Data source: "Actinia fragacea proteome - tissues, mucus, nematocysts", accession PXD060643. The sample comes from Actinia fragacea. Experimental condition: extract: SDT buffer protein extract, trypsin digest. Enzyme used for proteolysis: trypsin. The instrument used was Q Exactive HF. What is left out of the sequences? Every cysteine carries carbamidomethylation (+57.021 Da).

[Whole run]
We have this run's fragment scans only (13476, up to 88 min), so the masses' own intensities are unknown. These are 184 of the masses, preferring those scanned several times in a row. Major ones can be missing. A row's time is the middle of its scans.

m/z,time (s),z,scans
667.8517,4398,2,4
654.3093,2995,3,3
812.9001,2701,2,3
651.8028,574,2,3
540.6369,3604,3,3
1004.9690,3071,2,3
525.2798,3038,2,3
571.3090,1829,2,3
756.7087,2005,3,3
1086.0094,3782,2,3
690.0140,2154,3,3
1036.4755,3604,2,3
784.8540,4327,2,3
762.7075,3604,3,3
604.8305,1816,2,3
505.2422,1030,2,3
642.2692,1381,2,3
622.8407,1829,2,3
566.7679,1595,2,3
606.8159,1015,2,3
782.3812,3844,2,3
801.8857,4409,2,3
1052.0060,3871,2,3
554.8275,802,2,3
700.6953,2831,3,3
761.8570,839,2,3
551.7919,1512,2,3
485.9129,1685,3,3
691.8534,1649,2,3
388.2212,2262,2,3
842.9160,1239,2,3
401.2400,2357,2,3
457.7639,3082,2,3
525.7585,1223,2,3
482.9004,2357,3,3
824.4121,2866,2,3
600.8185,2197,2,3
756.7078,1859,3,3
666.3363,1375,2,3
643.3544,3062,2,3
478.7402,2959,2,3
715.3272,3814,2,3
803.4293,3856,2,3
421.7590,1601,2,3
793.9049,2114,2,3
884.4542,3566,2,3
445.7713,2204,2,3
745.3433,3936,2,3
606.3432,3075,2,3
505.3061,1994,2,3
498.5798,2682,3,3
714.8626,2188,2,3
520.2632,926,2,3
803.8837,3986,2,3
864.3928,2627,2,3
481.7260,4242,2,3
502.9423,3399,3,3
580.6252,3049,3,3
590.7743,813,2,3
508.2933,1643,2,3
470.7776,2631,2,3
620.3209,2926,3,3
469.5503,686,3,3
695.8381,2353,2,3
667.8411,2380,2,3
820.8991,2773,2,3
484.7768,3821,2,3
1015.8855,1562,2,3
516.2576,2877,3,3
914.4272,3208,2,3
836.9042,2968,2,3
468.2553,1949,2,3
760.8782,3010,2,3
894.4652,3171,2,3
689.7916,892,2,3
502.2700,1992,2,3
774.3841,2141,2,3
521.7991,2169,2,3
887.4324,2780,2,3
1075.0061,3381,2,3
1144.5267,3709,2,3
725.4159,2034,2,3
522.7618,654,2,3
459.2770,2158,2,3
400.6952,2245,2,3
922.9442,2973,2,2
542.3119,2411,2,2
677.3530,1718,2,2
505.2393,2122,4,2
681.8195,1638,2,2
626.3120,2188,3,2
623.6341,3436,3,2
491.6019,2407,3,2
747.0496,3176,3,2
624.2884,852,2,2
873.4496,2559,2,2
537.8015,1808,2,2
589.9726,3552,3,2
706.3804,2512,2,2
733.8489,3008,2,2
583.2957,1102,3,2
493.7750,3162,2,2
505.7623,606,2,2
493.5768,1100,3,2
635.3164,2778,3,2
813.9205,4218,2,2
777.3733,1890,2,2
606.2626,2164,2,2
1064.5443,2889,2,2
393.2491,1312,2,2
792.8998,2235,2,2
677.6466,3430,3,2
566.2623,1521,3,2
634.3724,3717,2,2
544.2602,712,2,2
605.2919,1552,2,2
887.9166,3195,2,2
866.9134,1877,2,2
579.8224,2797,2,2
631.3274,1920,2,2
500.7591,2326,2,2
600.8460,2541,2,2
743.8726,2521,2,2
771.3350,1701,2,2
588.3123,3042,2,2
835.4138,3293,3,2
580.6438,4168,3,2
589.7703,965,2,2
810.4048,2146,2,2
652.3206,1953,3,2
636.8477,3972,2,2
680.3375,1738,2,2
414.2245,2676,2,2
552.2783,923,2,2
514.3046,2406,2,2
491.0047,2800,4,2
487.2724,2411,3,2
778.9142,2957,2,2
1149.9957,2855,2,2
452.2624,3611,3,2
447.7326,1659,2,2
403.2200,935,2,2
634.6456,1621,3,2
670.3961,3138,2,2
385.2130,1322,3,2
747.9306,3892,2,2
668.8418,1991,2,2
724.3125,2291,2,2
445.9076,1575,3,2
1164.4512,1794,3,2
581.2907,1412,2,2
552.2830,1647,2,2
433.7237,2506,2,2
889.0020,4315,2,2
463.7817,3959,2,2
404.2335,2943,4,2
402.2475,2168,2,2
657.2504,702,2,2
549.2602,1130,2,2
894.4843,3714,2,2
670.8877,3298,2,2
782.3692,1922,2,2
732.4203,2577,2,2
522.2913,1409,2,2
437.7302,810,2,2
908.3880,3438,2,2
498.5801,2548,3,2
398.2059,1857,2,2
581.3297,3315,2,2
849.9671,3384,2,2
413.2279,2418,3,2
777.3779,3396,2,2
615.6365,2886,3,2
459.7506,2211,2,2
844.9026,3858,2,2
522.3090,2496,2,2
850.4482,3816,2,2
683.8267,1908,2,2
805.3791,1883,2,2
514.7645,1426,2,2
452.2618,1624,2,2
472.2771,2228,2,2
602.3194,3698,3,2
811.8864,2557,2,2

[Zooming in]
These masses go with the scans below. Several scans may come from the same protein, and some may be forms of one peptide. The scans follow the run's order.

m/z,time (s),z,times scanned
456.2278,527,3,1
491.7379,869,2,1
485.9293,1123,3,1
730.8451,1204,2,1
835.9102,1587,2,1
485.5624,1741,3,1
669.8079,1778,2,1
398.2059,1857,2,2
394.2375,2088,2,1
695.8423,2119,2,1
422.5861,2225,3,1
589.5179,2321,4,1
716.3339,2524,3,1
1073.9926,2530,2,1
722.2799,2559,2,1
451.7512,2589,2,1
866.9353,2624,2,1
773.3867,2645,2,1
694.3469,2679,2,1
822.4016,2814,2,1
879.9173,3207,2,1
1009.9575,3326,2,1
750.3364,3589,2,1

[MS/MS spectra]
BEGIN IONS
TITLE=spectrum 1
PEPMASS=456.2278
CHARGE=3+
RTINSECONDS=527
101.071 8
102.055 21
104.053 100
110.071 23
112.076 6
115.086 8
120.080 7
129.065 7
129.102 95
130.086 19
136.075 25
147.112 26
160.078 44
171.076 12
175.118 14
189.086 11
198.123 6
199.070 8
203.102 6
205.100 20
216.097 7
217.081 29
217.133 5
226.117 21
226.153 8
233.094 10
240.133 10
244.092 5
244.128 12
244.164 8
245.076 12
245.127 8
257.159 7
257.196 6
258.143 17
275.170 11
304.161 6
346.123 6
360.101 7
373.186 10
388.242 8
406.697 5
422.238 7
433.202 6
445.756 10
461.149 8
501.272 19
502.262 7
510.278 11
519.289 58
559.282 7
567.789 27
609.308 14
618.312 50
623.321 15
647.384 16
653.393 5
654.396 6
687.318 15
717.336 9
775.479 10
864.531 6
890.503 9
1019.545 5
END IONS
First choice: MTDEDKKPFQK
Chance of being right: 99%
Fragment assignments:
imm. Q	101.071
imm. E	102.055
imm. M	104.053
imm. F	120.080
y1-H2O+	129.102
y1-NH3+	130.086
y1+	147.112
int(TD-CO)	189.086
int(TD-H2O)	199.070
a2+	205.100
int(TD)	217.081
int(PF-CO)	217.133
int(KP)	226.153
b2+	233.094
int(DK)	244.128
int(DE)	245.076
int(PF)	245.127
y2-H2O+	257.159
int(KK)	257.196
y2-NH3+	258.143
y2+	275.170
int(TDE)	346.123
int(DED)	360.101
int(PFQ)	373.186
y6++	388.242
y3+	422.238
y7++	445.756
int(TDED)	461.149
y8-H2O++	501.272
y4-NH3+	502.262
y8++	510.278
y4+	519.289
y9-NH3++	559.282
y9++	567.789
y10-H2O++	609.308
y10++	618.312
y5+	647.384
y6+	775.479
y7+	890.503
y8+	1019.545

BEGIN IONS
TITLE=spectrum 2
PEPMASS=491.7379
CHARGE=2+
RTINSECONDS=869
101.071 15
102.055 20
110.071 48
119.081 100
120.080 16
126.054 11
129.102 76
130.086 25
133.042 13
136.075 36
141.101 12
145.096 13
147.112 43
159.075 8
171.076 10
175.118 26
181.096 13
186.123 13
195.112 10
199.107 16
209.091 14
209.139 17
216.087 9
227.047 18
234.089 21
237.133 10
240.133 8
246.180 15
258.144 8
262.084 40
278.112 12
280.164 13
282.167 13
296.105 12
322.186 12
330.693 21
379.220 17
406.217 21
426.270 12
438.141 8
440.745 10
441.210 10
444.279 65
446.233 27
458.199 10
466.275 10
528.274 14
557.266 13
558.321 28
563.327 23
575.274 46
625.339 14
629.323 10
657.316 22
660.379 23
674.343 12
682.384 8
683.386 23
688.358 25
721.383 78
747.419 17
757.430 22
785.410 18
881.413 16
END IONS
First choice: TCYNPTVK
Chance of being right: 99%
Fragment assignments:
y1-H2O+	129.102
y1-NH3+	130.086
imm. C(cam)	133.042
imm. Y	136.075
y1+	147.112
a2+	234.089
y2+	246.180
b2+	262.084
y4-H2O+	426.270
int(CYN)	438.141
y7++	441.210
y4+	444.279
y5+	558.321
y6+	721.383
y7+	881.413

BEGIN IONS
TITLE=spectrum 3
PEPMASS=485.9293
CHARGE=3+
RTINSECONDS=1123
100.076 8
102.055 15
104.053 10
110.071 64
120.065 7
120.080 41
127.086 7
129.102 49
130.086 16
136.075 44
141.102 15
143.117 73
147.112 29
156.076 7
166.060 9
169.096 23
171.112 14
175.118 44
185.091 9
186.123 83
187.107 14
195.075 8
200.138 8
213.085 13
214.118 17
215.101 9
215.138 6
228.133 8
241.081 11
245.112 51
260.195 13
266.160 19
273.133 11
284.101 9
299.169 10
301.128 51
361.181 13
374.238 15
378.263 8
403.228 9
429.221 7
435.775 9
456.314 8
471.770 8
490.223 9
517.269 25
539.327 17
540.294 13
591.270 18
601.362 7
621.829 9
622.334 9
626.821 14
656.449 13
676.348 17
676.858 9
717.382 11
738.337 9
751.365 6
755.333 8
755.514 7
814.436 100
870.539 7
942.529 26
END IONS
First choice: NVYHKPSINLDR
Chance of being right: 99%
Fragment assignments:
imm. H	110.071
imm. Y	136.075
y1+	175.118
a2+	186.123
b2+	214.118
y3+	403.228
int(YHK)	429.221
y8++	471.770
y4+	517.269
y9++	540.294
y10++	621.829
y10++ isotope	622.334
y6+	717.382
y7+	814.436
y8+	942.529

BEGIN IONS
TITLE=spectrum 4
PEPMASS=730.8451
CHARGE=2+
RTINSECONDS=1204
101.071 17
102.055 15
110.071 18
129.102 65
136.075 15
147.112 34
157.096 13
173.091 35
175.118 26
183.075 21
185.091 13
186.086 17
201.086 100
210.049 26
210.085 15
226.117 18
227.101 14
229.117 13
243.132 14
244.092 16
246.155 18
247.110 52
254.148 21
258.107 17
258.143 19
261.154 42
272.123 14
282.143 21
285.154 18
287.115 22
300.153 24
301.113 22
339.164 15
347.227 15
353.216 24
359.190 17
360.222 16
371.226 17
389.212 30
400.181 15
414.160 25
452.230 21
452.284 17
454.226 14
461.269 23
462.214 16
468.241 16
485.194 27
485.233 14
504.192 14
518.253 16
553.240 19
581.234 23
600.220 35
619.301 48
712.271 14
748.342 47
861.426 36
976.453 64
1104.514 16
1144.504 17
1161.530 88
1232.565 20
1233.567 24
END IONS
First choice: EAVGQDLETENQK
Chance of being right: 99%
Fragment assignments:
imm. Q	101.071
a1+	102.055
y1-H2O+	129.102
y1+	147.112
int(VG)	157.096
a2+	173.091
b2-H2O+	183.075
int(GQ)	186.086
b2+	201.086
int(DL)	229.117
int(LE)	243.132
int(QD)	244.092
y2-NH3+	258.143
b3-H2O+	282.143
int(VGQ)	285.154
b3+	300.153
int(GQD)	301.113
b4-H2O+	339.164
y3+	389.212
int(VGQD)	400.181
b5+	485.233
y4+	518.253
y5+	619.301
y6+	748.342
y7+	861.426
y8+	976.453
y9+	1104.514
y10-NH3+	1144.504
y10+	1161.530

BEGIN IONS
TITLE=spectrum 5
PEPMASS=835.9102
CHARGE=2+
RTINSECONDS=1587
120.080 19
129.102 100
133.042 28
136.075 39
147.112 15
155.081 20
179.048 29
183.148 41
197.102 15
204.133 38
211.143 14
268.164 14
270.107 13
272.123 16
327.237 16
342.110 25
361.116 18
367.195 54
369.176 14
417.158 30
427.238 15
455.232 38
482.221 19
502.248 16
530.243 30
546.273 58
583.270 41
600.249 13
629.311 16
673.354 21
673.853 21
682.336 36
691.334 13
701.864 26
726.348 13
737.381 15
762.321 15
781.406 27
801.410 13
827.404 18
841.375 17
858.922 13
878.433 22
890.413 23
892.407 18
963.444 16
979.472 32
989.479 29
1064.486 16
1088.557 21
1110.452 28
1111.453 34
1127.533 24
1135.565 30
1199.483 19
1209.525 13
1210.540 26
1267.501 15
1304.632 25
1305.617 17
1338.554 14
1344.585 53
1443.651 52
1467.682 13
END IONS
First choice: KVVGCSCVVVTDYGK
Chance of being right: 90%
Fragment assignments:
y1-H2O+	129.102
imm. C(cam)	133.042
imm. Y	136.075
y1+	147.112
y2+	204.133
b2-NH3+	211.143
b3+	327.237
y3+	367.195
y4+	482.221
y5+	583.270
y6+	682.336
y7+	781.406
precursor-NH3++	827.404
b8+	890.413
b9+	989.479
b10+	1088.557
y10+	1127.533
b12+	1304.632
y12+	1344.585
y13+	1443.651
b13+	1467.682

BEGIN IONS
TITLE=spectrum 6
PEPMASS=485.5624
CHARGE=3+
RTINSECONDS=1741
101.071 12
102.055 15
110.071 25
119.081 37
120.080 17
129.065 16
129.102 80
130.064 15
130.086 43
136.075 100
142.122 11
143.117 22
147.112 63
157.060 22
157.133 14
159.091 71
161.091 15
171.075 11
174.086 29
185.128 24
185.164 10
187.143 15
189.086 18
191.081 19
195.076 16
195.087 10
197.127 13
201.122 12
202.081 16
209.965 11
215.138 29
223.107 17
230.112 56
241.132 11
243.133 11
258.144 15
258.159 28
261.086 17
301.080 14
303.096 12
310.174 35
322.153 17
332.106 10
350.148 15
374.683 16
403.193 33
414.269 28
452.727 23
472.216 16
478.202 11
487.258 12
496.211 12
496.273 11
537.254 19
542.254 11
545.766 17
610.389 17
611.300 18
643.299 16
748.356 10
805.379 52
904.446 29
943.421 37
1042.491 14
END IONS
First choice: NSYWVGHDSVYK
Chance of being right: 99%
Fragment assignments:
imm. H	110.071
y1-H2O+	129.102
y1-NH3+	130.086
imm. Y	136.075
y1+	147.112
imm. W	159.091
a2+	174.086
int(GH)	195.087
b2+	202.081
y2+	310.174
int(YW-CO)	322.153
int(YW)	350.148
y6++	374.683
y7++	403.193
y8++	452.727
y4+	496.273
y9-NH3++	537.254
y9++	545.766
y5+	611.300
y6+	748.356
y7+	805.379
y8+	904.446

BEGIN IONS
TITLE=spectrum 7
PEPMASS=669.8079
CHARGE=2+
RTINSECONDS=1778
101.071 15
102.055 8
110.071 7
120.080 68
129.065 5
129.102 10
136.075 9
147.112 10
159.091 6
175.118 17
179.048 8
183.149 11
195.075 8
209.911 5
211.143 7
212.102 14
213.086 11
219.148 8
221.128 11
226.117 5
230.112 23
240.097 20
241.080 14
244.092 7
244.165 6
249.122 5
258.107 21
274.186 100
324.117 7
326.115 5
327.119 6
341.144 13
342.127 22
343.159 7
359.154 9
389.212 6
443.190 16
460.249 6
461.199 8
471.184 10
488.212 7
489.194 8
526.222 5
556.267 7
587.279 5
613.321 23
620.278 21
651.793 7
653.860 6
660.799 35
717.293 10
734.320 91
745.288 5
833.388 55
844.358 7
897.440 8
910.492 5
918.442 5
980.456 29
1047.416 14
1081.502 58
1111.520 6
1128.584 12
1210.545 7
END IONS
First choice: QETFVNCADVR
Chance of being right: 99%
Fragment assignments:
a1+	101.071
imm. E	102.055
imm. F	120.080
y1+	175.118
int(TF-CO)	221.128
a2+	230.112
b2-H2O+	240.097
b2-NH3+	241.080
int(TF)	249.122
b2+	258.107
y2+	274.186
b3-H2O+	341.144
b3-NH3+	342.127
b3+	359.154
y3+	389.212
y4+	460.249
b4-H2O+	488.212
b4-NH3+	489.194
b5-H2O+	587.279
y5+	620.278
precursor-H2O++	660.799
y6-NH3+	717.293
y6+	734.320
y7+	833.388
y8+	980.456
b9-H2O+	1047.416
y9+	1081.502
y10+	1210.545

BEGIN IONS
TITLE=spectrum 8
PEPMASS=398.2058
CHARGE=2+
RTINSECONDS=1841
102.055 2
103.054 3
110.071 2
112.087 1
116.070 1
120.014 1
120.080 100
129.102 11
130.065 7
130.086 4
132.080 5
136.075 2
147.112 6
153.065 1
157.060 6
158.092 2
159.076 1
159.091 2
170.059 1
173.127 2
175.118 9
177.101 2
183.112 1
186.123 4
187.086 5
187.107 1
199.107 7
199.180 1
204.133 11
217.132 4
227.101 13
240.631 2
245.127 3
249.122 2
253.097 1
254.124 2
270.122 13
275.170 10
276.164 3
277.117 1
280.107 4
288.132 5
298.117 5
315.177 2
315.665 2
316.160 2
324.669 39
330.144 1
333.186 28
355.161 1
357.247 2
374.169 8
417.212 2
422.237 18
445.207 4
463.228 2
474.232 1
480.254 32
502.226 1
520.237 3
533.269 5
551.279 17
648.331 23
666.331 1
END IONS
First choice: FPEFAGK
Chance of being right: 99%
Fragment assignments:
imm. E	102.055
imm. F	120.080
y1-H2O+	129.102
y1-NH3+	130.086
y1+	147.112
y2-H2O+	186.123
y2-NH3+	187.107
int(PE-CO)	199.107
y2+	204.133
a2+	217.132
int(PE)	227.101
b2+	245.127
int(EF-CO)	249.122
y3+	275.170
int(EF)	277.117
y6-H2O++	315.665
y6++	324.669
b3+	374.169
y4+	422.237
int(PEFA)	445.207
int(PEFAG)	502.226
y5-H2O+	533.269
y5+	551.279
y6+	648.331

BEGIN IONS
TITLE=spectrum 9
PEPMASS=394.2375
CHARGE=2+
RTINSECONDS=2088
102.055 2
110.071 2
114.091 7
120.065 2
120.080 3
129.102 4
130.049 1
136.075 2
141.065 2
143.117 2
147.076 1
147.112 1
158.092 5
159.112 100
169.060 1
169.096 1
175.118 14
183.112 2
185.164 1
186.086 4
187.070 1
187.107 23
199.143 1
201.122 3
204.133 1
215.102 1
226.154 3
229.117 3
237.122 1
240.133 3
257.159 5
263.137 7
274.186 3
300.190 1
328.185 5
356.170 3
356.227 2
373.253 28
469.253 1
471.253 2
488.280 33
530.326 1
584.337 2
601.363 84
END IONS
First choice: SVLDVVR
Chance of being right: 99%
Fragment assignments:
y1-NH3+	158.092
a2+	159.112
b2-H2O+	169.096
y1+	175.118
b2+	187.107
int(VV)	199.143
int(LD-CO)	201.122
int(DV)	215.102
int(LD)	229.117
y2-NH3+	257.159
y2+	274.186
b3+	300.190
int(VLD)	328.185
y3-NH3+	356.227
y3+	373.253
y4-NH3+	471.253
y4+	488.280
y5-NH3+	584.337
y5+	601.363

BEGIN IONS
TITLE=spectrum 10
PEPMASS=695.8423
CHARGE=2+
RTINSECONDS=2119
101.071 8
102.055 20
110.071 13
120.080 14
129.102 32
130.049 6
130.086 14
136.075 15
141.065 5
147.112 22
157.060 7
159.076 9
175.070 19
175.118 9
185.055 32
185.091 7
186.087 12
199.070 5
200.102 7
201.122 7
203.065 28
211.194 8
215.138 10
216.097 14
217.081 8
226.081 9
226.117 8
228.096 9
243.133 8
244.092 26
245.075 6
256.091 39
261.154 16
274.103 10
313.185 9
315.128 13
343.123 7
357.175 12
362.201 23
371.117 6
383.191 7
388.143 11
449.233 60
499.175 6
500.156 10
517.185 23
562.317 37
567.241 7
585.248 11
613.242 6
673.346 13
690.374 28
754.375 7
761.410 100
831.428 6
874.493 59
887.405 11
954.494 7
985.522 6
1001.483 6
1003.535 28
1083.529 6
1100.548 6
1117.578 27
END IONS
First choice: no peptide assigned

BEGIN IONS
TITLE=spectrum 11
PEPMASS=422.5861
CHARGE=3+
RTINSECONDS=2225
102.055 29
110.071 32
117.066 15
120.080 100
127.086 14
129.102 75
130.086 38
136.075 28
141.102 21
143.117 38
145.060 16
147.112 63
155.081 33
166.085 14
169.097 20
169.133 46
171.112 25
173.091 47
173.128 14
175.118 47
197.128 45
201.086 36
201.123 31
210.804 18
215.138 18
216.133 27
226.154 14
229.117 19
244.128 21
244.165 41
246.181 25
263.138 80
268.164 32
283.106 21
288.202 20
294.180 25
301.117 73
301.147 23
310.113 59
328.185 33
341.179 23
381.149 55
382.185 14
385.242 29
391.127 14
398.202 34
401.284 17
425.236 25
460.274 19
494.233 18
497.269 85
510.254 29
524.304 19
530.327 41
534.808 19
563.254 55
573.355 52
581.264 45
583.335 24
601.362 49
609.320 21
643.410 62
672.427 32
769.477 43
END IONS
First choice: KDGPVPVIDVVK
Chance of being right: 99%
Fragment assignments:
y1-H2O+	129.102
y1-NH3+	130.086
y1+	147.112
y3++	173.128
a2+	216.133
b2+	244.128
y2+	246.181
int(PVP)	294.180
b3+	301.147
int(VID)	328.185
y7++	385.242
b4+	398.202
int(PVID)	425.236
y4+	460.274
b5+	497.269
int(PVIDV)	524.304
y5+	573.355
y6+	672.427
y7+	769.477

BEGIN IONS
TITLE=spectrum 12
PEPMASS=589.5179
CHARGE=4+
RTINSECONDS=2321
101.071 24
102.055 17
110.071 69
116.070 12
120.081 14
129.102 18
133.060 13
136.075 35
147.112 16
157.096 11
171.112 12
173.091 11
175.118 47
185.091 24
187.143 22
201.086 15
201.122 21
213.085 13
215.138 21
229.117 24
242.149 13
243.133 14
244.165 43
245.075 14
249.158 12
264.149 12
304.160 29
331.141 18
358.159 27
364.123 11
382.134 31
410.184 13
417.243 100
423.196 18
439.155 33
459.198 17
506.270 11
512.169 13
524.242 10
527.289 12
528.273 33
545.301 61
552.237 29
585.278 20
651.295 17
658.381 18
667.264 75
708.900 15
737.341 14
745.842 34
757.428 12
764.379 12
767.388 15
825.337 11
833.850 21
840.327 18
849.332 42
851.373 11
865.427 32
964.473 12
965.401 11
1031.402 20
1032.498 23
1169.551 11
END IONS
First choice: DEHGIDPTGTYHGDSDLQLER
Chance of being right: 99%
Fragment assignments:
imm. Q	101.071
imm. E	102.055
imm. H	110.071
imm. Y	136.075
int(GI)	171.112
y1+	175.118
int(DP-CO)	185.091
int(ID-CO)	201.122
int(DP)	213.085
int(LE-CO)	215.138
int(ID)	229.117
int(LQ)	242.149
int(LE)	243.133
b2+	245.075
y4-H2O++	264.149
y2+	304.160
b3-H2O+	364.123
b3+	382.134
y3+	417.243
int(HGID)	423.196
b4+	439.155
int(GTYH)	459.198
a5+	524.242
y4-H2O+	527.289
y4-NH3+	528.273
y4+	545.301
b5+	552.237
y10++	585.278
y5+	658.381
b6+	667.264
y13++	745.842
b16-H2O++	840.327
b16++	849.332
y9+	1032.498
y10+	1169.551

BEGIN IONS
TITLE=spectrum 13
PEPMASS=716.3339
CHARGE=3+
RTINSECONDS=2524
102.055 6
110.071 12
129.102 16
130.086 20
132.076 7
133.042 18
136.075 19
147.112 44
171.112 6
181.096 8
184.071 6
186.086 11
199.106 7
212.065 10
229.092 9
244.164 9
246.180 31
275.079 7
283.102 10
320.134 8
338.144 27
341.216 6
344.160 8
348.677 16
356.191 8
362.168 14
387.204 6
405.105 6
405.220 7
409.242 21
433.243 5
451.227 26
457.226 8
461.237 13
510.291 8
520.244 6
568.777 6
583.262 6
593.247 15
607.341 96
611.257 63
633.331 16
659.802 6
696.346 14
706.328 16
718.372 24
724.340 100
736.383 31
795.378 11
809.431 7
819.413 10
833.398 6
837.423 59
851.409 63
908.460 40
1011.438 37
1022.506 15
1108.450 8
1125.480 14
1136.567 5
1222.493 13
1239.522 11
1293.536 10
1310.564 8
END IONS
First choice: EAHLCILANNCDEPTYVK
Chance of being right: 99%
Fragment assignments:
a1+	102.055
imm. H	110.071
y1-H2O+	129.102
y1-NH3+	130.086
imm. C(cam)	133.042
imm. Y	136.075
y1+	147.112
int(PT-CO)	171.112
int(PT-H2O)	181.096
int(AN)	186.086
int(PT)	199.106
int(NN)	229.092
y2+	246.180
int(NC)	275.079
b3-H2O+	320.134
b3+	338.144
int(PTY-H2O)	344.160
int(PTY)	362.168
int(LCI)	387.204
int(CDE)	405.105
y3+	409.242
b4+	451.227
int(PTYV)	461.237
y4+	510.291
b10++	568.777
a5+	583.262
b5-H2O+	593.247
y5+	607.341
b5+	611.257
a6+	696.346
b6-H2O+	706.328
y6-H2O+	718.372
b6+	724.340
y6+	736.383
a7+	809.431
b7-H2O+	819.413
y7-H2O+	833.398
b7+	837.423
y7+	851.409
b8+	908.460
y8+	1011.438
b9+	1022.506
y9-NH3+	1108.450
y9+	1125.480
y10-NH3+	1222.493
y10+	1239.522
y11-NH3+	1293.536
y11+	1310.564

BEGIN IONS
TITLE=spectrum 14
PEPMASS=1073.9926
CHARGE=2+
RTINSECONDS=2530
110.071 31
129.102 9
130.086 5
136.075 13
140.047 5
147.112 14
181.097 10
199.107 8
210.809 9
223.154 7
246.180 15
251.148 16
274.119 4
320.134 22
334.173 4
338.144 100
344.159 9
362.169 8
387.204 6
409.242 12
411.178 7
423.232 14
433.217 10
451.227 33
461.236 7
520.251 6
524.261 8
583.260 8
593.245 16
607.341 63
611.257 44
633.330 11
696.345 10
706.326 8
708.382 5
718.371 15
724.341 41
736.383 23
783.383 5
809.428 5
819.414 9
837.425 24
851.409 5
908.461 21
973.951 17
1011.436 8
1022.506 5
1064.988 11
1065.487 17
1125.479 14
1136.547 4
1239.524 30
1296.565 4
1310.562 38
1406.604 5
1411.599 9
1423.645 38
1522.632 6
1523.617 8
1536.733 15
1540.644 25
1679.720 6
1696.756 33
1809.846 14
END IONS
Same neutral mass as scan 13, at another charge and at about the same time. The peaks in common include that scan's y3+, y5+, y6+, y7+, y8+, y9+, y10+ and y11+.
First choice: EAHLCILANNCDEPTYVK
Chance of being right: 90%
Fragment assignments:
imm. H	110.071
y1-H2O+	129.102
y1-NH3+	130.086
imm. Y	136.075
y1+	147.112
int(PT-H2O)	181.097
int(PT)	199.107
int(HL-CO)	223.154
y2+	246.180
int(HL)	251.148
int(LC)	274.119
b3-H2O+	320.134
b3+	338.144
int(PTY-H2O)	344.159
int(PTY)	362.169
int(LCI)	387.204
y3+	409.242
int(HLC)	411.178
a4+	423.232
b4-H2O+	433.217
b4+	451.227
int(PTYV)	461.236
int(HLCI)	524.261
a5+	583.260
b5-H2O+	593.245
y5+	607.341
b5+	611.257
a6+	696.345
b6-H2O+	706.326
y6-H2O+	718.371
b6+	724.341
y6+	736.383
a7+	809.428
b7-H2O+	819.414
b7+	837.425
y7+	851.409
b8+	908.461
y16++	973.951
y8+	1011.436
b9+	1022.506
precursor-H2O++	1064.988
precursor-NH3++	1065.487
y9+	1125.479
b10+	1136.547
y10+	1239.524
b11+	1296.565
y11+	1310.562
b12+	1411.599
y12+	1423.645
b13-H2O+	1522.632
b13-NH3+	1523.617
y13+	1536.733
b13+	1540.644
y14-NH3+	1679.720
y14+	1696.756
y15+	1809.846

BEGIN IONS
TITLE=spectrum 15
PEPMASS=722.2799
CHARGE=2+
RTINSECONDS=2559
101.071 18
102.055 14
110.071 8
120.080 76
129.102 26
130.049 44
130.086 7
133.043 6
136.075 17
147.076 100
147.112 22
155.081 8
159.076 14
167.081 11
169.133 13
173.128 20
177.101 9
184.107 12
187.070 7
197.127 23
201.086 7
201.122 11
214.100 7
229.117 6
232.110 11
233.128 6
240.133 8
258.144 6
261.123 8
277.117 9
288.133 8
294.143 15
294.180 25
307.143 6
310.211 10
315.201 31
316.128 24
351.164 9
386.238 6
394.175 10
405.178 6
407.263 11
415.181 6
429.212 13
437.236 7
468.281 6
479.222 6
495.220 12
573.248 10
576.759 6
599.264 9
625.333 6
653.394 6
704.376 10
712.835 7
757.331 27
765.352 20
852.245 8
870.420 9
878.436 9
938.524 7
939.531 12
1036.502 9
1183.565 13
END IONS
First choice: EAESCDCLQGFQ
Chance of being right: 98%
Fragment assignments:
imm. Q	101.071
a1+	102.055
imm. F	120.080
y1-NH3+	130.049
imm. C(cam)	133.043
y1+	147.076
b2+	201.086
y2-NH3+	277.117
y2+	294.143
y3+	351.164
y4+	479.222
b7+	852.245

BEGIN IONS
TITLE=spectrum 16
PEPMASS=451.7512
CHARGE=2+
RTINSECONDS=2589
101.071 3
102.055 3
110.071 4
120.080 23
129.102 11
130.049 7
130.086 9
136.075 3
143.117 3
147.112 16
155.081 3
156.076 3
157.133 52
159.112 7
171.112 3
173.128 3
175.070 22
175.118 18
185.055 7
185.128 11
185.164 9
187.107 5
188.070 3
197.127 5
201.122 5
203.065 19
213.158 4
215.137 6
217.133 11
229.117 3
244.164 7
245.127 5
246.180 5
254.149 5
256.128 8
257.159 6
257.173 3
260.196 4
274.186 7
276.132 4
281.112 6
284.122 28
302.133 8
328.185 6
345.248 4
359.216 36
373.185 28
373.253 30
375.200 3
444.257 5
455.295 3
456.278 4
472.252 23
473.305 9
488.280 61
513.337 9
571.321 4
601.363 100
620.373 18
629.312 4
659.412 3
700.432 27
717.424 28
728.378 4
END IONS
Relative to scan 9, this peptide measures about 115.03 Da heavier. The peaks in common include scan 9's y1+, y2+, y3+, y4+ and y5+. Moved by the same mass: that scan's b2+ to 302.133 (b3+ here).
First choice: DSVLDVVR
Chance of being right: 99%
Fragment assignments:
int(SV-CO)	159.112
a2+	175.070
y1+	175.118
b2-H2O+	185.055
int(VL-CO)	185.164
int(SV)	187.107
int(LD-CO)	201.122
b2+	203.065
int(VL)	213.158
int(LD)	229.117
y2-NH3+	257.159
y2+	274.186
b3-H2O+	284.122
b3+	302.133
int(VLD)	328.185
y3+	373.253
y4+	488.280
y5+	601.363
b6+	629.312
y6+	700.432
b7+	728.378

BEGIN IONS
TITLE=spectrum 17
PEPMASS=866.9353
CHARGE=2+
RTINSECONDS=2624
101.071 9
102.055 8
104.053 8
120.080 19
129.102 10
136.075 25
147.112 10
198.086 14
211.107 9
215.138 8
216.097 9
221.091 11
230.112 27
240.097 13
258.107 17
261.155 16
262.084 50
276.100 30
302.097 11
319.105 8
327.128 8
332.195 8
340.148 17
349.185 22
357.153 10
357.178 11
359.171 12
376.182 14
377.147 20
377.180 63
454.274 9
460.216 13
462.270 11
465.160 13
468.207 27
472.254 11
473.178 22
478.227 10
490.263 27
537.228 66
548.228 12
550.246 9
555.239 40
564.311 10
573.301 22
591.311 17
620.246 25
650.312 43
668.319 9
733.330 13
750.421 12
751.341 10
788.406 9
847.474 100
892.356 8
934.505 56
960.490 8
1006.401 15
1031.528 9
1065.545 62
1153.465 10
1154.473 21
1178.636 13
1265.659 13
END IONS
First choice: (pyro)-QVEQSIMSPPAQGIHK
Chance of being right: 99%
Fragment assignments:
imm. Q	101.071
imm. E	102.055
imm. M	104.053
y1-H2O+	129.102
y1+	147.112
b2+	211.107
b3+	340.148
y4+	454.274
b4+	468.207
b5-H2O+	537.228
b5+	555.239
int(PPAQGI)	564.311
b6-H2O+	650.312
b6+	668.319
y7+	750.421
y8+	847.474
y9+	934.505
y10+	1065.545
y11+	1178.636
y12+	1265.659

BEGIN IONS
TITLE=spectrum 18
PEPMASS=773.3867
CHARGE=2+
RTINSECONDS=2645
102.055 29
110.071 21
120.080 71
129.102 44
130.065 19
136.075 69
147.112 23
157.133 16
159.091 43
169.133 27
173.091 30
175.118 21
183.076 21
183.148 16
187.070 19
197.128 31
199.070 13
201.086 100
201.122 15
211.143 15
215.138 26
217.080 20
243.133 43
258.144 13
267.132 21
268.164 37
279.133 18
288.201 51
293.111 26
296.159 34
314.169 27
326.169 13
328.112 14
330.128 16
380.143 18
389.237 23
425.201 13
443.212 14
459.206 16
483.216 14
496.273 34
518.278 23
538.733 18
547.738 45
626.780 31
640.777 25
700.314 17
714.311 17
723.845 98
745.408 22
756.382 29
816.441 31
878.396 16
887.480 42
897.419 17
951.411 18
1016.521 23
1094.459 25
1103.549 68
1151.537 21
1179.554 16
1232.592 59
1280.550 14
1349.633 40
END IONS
First choice: EAIESEAANLELEK
Chance of being right: 99%
Fragment assignments:
a1+	102.055
y1-H2O+	129.102
y1+	147.112
a2+	173.091
b2-H2O+	183.076
b2+	201.086
y2-H2O+	258.144
b3-H2O+	296.159
b3+	314.169
y3+	389.237
b4-H2O+	425.201
b4+	443.212
int(IESE)	459.206
y4+	518.278
y6+	745.408
y7+	816.441
y8+	887.480
y9+	1016.521
y10+	1103.549
y11+	1232.592

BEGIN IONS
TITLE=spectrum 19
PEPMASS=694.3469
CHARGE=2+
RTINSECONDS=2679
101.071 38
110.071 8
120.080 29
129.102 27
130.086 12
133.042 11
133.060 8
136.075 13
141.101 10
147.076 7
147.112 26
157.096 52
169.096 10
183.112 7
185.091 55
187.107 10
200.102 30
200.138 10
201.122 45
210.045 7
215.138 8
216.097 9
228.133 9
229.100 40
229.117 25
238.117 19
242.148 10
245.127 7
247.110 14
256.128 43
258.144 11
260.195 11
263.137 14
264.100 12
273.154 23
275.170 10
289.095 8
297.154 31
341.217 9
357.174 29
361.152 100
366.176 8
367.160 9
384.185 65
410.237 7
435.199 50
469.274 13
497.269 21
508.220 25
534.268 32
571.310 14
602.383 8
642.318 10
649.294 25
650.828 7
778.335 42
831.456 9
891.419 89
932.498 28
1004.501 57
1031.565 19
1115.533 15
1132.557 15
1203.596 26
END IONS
First choice: SPAQILEDVCQK
Chance of being right: 99%
Fragment assignments:
imm. Q	101.071
y1-H2O+	129.102
y1-NH3+	130.086
imm. C(cam)	133.042
int(PA-CO)	141.101
y1+	147.112
a2+	157.096
int(PA)	169.096
b2+	185.091
int(AQ)	200.102
a3+	228.133
b3-H2O+	238.117
int(QI)	242.148
b3+	256.128
y2-NH3+	258.144
y2+	275.170
int(CQ)	289.095
int(PAQ)	297.154
b4-H2O+	366.176
b4-NH3+	367.160
b4+	384.185
int(PAQI)	410.237
y3+	435.199
a5+	469.274
b5+	497.269
y4+	534.268
y11-NH3++	642.318
y5+	649.294
y11++	650.828
y6+	778.335
y7+	891.419
y8+	1004.501
y9-NH3+	1115.533
y9+	1132.557
y10+	1203.596
Probably co-isolated: DIQVTNDGATILK, charge 2, m/z 694.37; its peaks: b2+ 229.117, y2+ 260.195, b3+ 357.174, y6+ 602.383, y8+ 831.456, y9+ 932.498, y10+ 1031.565

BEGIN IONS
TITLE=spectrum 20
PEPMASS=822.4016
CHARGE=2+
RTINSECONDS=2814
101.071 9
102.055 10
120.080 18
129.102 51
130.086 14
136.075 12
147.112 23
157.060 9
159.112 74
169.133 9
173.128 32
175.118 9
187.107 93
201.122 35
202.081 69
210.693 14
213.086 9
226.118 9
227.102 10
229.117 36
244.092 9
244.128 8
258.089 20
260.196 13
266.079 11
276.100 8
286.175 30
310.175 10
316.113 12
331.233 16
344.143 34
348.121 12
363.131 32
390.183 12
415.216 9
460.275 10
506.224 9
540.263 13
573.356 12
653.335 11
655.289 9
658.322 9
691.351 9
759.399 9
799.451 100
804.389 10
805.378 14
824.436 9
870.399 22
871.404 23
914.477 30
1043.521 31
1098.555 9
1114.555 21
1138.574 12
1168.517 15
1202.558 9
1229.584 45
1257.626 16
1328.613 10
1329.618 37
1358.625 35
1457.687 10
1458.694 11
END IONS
First choice: SVVEDAEDPELEAIK
Chance of being right: 99%
Fragment assignments:
imm. E	102.055
y1-H2O+	129.102
y1-NH3+	130.086
y1+	147.112
a2+	159.112
b2+	187.107
int(VE-CO)	201.122
int(DP)	213.086
int(PE)	227.102
int(VE)	229.117
y2+	260.196
b3+	286.175
int(EDA)	316.113
y3+	331.233
int(VED)	344.143
b4+	415.216
y4+	460.275
int(PELEA)	540.263
y5+	573.356
y7+	799.451
y8+	914.477
y9+	1043.521
y10+	1114.555
y11+	1229.584
y12+	1358.625
y13+	1457.687
y13+ isotope	1458.694

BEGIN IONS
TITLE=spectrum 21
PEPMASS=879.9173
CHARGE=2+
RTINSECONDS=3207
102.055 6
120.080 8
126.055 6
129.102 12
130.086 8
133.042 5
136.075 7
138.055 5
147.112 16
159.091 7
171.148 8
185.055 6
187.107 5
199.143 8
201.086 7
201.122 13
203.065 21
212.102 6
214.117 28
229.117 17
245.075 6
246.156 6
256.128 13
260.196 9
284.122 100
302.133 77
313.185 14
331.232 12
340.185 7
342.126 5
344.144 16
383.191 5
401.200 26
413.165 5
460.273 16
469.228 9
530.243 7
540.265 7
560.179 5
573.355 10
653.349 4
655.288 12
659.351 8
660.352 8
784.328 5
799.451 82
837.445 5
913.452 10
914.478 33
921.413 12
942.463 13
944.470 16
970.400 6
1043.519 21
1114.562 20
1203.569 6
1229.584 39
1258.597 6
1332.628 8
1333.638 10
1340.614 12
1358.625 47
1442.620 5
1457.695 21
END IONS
Against scan 20, this peptide measures about 115.03 Da heavier. The peaks in common include scan 20's y5+, y7+, y8+, y9+, y10+, y11+, y12+ and y13+. Shifted by that mass: scan 20's b2+ to 302.133 (b3+ here), b3+ to 401.200 (b4+ here), b4+ to 530.243 (b5+ here).
First choice: DSVVEDAEDPELEAIK
Chance of being right: 99%
Fragment assignments:
imm. E	102.055
y1-H2O+	129.102
y1-NH3+	130.086
y1+	147.112
int(VV-CO)	171.148
b2-H2O+	185.055
int(SV)	187.107
int(VV)	199.143
int(AE)	201.086
int(VE-CO)	201.122
b2+	203.065
int(VE)	229.117
int(ED)	245.075
y2+	260.196
b3-H2O+	284.122
b3+	302.133
y3+	331.232
int(PEL)	340.185
int(EDP)	342.126
int(VED)	344.144
b4-H2O+	383.191
b4+	401.200
int(AEDP)	413.165
y4+	460.273
int(PELE)	469.228
b5+	530.243
int(PELEA)	540.265
y5+	573.355
int(PELEAI)	653.349
y7+	799.451
y8+	914.478
y9+	1043.519
y10+	1114.562
y11+	1229.584
y12-H2O+	1340.614
y12+	1358.625
y13+	1457.695

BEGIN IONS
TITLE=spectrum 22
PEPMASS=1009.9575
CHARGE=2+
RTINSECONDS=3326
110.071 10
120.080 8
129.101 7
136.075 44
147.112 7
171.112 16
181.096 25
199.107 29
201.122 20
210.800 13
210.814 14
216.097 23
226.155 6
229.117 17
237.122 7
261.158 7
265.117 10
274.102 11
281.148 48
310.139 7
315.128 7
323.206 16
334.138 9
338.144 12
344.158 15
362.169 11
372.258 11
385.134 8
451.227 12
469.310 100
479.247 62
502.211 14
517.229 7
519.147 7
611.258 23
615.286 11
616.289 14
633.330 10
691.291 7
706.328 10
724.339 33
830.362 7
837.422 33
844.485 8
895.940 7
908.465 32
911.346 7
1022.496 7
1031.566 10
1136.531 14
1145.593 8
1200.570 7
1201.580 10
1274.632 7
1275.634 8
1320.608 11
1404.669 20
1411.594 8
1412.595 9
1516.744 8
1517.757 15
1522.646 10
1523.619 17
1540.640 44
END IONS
Against scan 14, the neutral mass is about 128.07 Da lighter. The peaks in common include scan 14's b5+, b6+, b7+, b8+, b9+, b10+, b12+ and b13+.
First choice: EAHLCILANNCDEPTYV
Chance of being right: 90%
Fragment assignments:
imm. H	110.071
imm. Y	136.075
int(PT-CO)	171.112
int(PT-H2O)	181.096
int(PT)	199.107
int(TY-CO)	237.122
int(TY)	265.117
y2+	281.148
b3+	338.144
int(PTY-H2O)	344.158
int(PTY)	362.169
b4+	451.227
y4+	479.247
int(NCDE)	519.147
b5+	611.258
b6-H2O+	706.328
b6+	724.339
b7+	837.422
b8+	908.465
b9+	1022.496
b10+	1136.531
b12+	1411.594
b12+ isotope	1412.595
b13-H2O+	1522.646
b13-NH3+	1523.619
b13+	1540.640

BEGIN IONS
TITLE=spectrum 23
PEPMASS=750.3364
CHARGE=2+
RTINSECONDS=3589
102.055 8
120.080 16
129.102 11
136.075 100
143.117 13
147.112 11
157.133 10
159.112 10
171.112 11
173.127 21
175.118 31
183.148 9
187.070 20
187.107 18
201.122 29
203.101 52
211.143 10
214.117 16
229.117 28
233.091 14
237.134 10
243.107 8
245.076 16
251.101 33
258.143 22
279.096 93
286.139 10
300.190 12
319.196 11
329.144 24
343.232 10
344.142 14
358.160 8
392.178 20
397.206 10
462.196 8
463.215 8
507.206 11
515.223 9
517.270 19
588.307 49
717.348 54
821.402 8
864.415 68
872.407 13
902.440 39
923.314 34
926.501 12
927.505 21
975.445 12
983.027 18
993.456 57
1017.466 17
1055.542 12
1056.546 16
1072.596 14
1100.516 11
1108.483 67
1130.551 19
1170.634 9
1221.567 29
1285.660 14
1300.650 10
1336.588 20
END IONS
First choice: YDLDEFEANLDR
Chance of being right: 99%
Fragment assignments:
imm. E	102.055
imm. F	120.080
imm. Y	136.075
y1+	175.118
int(DL-CO)	201.122
int(DL)	229.117
int(DE)	245.076
a2+	251.101
b2+	279.096
int(DLD)	344.142
int(LDE)	358.160
b3+	392.178
int(FEAN)	462.196
b4+	507.206
y4+	517.270
y5+	588.307
y6+	717.348
y7+	864.415
y8-H2O+	975.445
y8+	993.456
y9+	1108.483
y10+	1221.567
y11+	1336.588

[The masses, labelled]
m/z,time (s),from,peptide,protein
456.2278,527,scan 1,MTDEDKKPFQK,High mobility group protein B1-like isoform X1 (A0A6P8HBL0)
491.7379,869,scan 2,TCYNPTVK,Uncharacterized protein LOC116295159 (A0A6P8HTM5)
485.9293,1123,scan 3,NVYHKPSINLDR,Large ribosomal subunit protein uL15 (A0A6P8HX90)
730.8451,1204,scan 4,EAVGQDLETENQK,Golgin subfamily A member 6-like protein 22 (A0A6P8HW00)
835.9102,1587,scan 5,KVVGCSCVVVTDYGK,40S ribosomal protein S12 (A0A6P8HWH4)
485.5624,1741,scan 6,NSYWVGHDSVYK,Ribosomal protein L15 (A0A6P8J417)
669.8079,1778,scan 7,QETFVNCADVR,Uncharacterized protein LOC116290838 (A0A6P8HMD9)
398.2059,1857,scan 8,FPEFAGK,Uncharacterized protein LOC116290838 (A0A6P8HMD9)
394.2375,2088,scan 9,SVLDVVR,Tubulin beta chain (A0A6P8IPW0)
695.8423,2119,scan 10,unknown,-
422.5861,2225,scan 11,KDGPVPVIDVVK,Large ribosomal subunit protein uL15 (A0A6P8HX90)
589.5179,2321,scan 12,DEHGIDPTGTYHGDSDLQLER,Tubulin beta chain (A0A6P8IPW0)
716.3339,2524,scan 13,EAHLCILANNCDEPTYVK,40S ribosomal protein S12 (A0A6P8HWH4)
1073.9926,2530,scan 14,EAHLCILANNCDEPTYVK,40S ribosomal protein S12 (A0A6P8HWH4)
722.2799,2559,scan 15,EAESCDCLQGFQ,Tubulin beta chain (A0A6P8IPW0)
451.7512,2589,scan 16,DSVLDVVR,Tubulin beta chain (A0A6P8IPW0)
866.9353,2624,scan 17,(pyro)-QVEQSIMSPPAQGIHK,Polyadenylate-binding protein 2-B-like (A0A6P8I9Y2)
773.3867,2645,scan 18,EAIESEAANLELEK,Golgin subfamily A member 6-like protein 22 (A0A6P8HW00)
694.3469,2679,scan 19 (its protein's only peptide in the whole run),SPAQILEDVCQK,APOBEC1 complementation factor-like isoform X1 (A0A6P8J4N6) (rests on one peptide)
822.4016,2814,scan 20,SVVEDAEDPELEAIK,Polyadenylate-binding protein 2-B-like (A0A6P8I9Y2)
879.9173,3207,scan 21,DSVVEDAEDPELEAIK,Polyadenylate-binding protein 2-B-like (A0A6P8I9Y2)
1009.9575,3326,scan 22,EAHLCILANNCDEPTYV,40S ribosomal protein S12 (A0A6P8HWH4)
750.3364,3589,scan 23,YDLDEFEANLDR,Uncharacterized protein LOC116295159 (A0A6P8HTM5)

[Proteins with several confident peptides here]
- Scans 2 and 23: 2 peptides of Uncharacterized protein LOC116295159 (LOC116295159, A0A6P8HTM5, Actinia tenebrosa). These scans cover residues 39-50 and 330-337 of its 445 residues.
- Scans 3 and 11: 2 peptides of Large ribosomal subunit protein uL15 (LOC116293850, A0A6P8HX90, Actinia tenebrosa). These scans cover residues 66-77 and 94-105 of its 148 residues.
- Scans 4 and 18: 2 peptides of Golgin subfamily A member 6-like protein 22 (LOC116295771, A0A6P8HW00, Actinia tenebrosa). These scans cover residues 141-153 and 289-302 of its 622 residues.
- Scans 5, 13, 14 and 22: 3 peptides of 40S ribosomal protein S12 (LOC116295914, A0A6P8HWH4, Actinia tenebrosa). These scans cover residues 53-70 and 109-123 of its 141 residues.
- Scans 7 and 8: 2 peptides of Uncharacterized protein LOC116290838 (LOC116290838, A0A6P8HMD9, Actinia tenebrosa). These scans cover residues 38-44 and 200-210 of its 576 residues.
- Scans 9, 12, 15 and 16: 4 peptides of Tubulin beta chain (LOC116303497, A0A6P8IPW0, Actinia tenebrosa). These scans cover residues 26-46, 114-121 and 123-134 of its 447 residues.
- Scans 17, 20 and 21: 3 peptides of Polyadenylate-binding protein 2-B-like (LOC116297830, A0A6P8I9Y2, Actinia tenebrosa). These scans cover residues 36-51 and 70-85 of its 231 residues.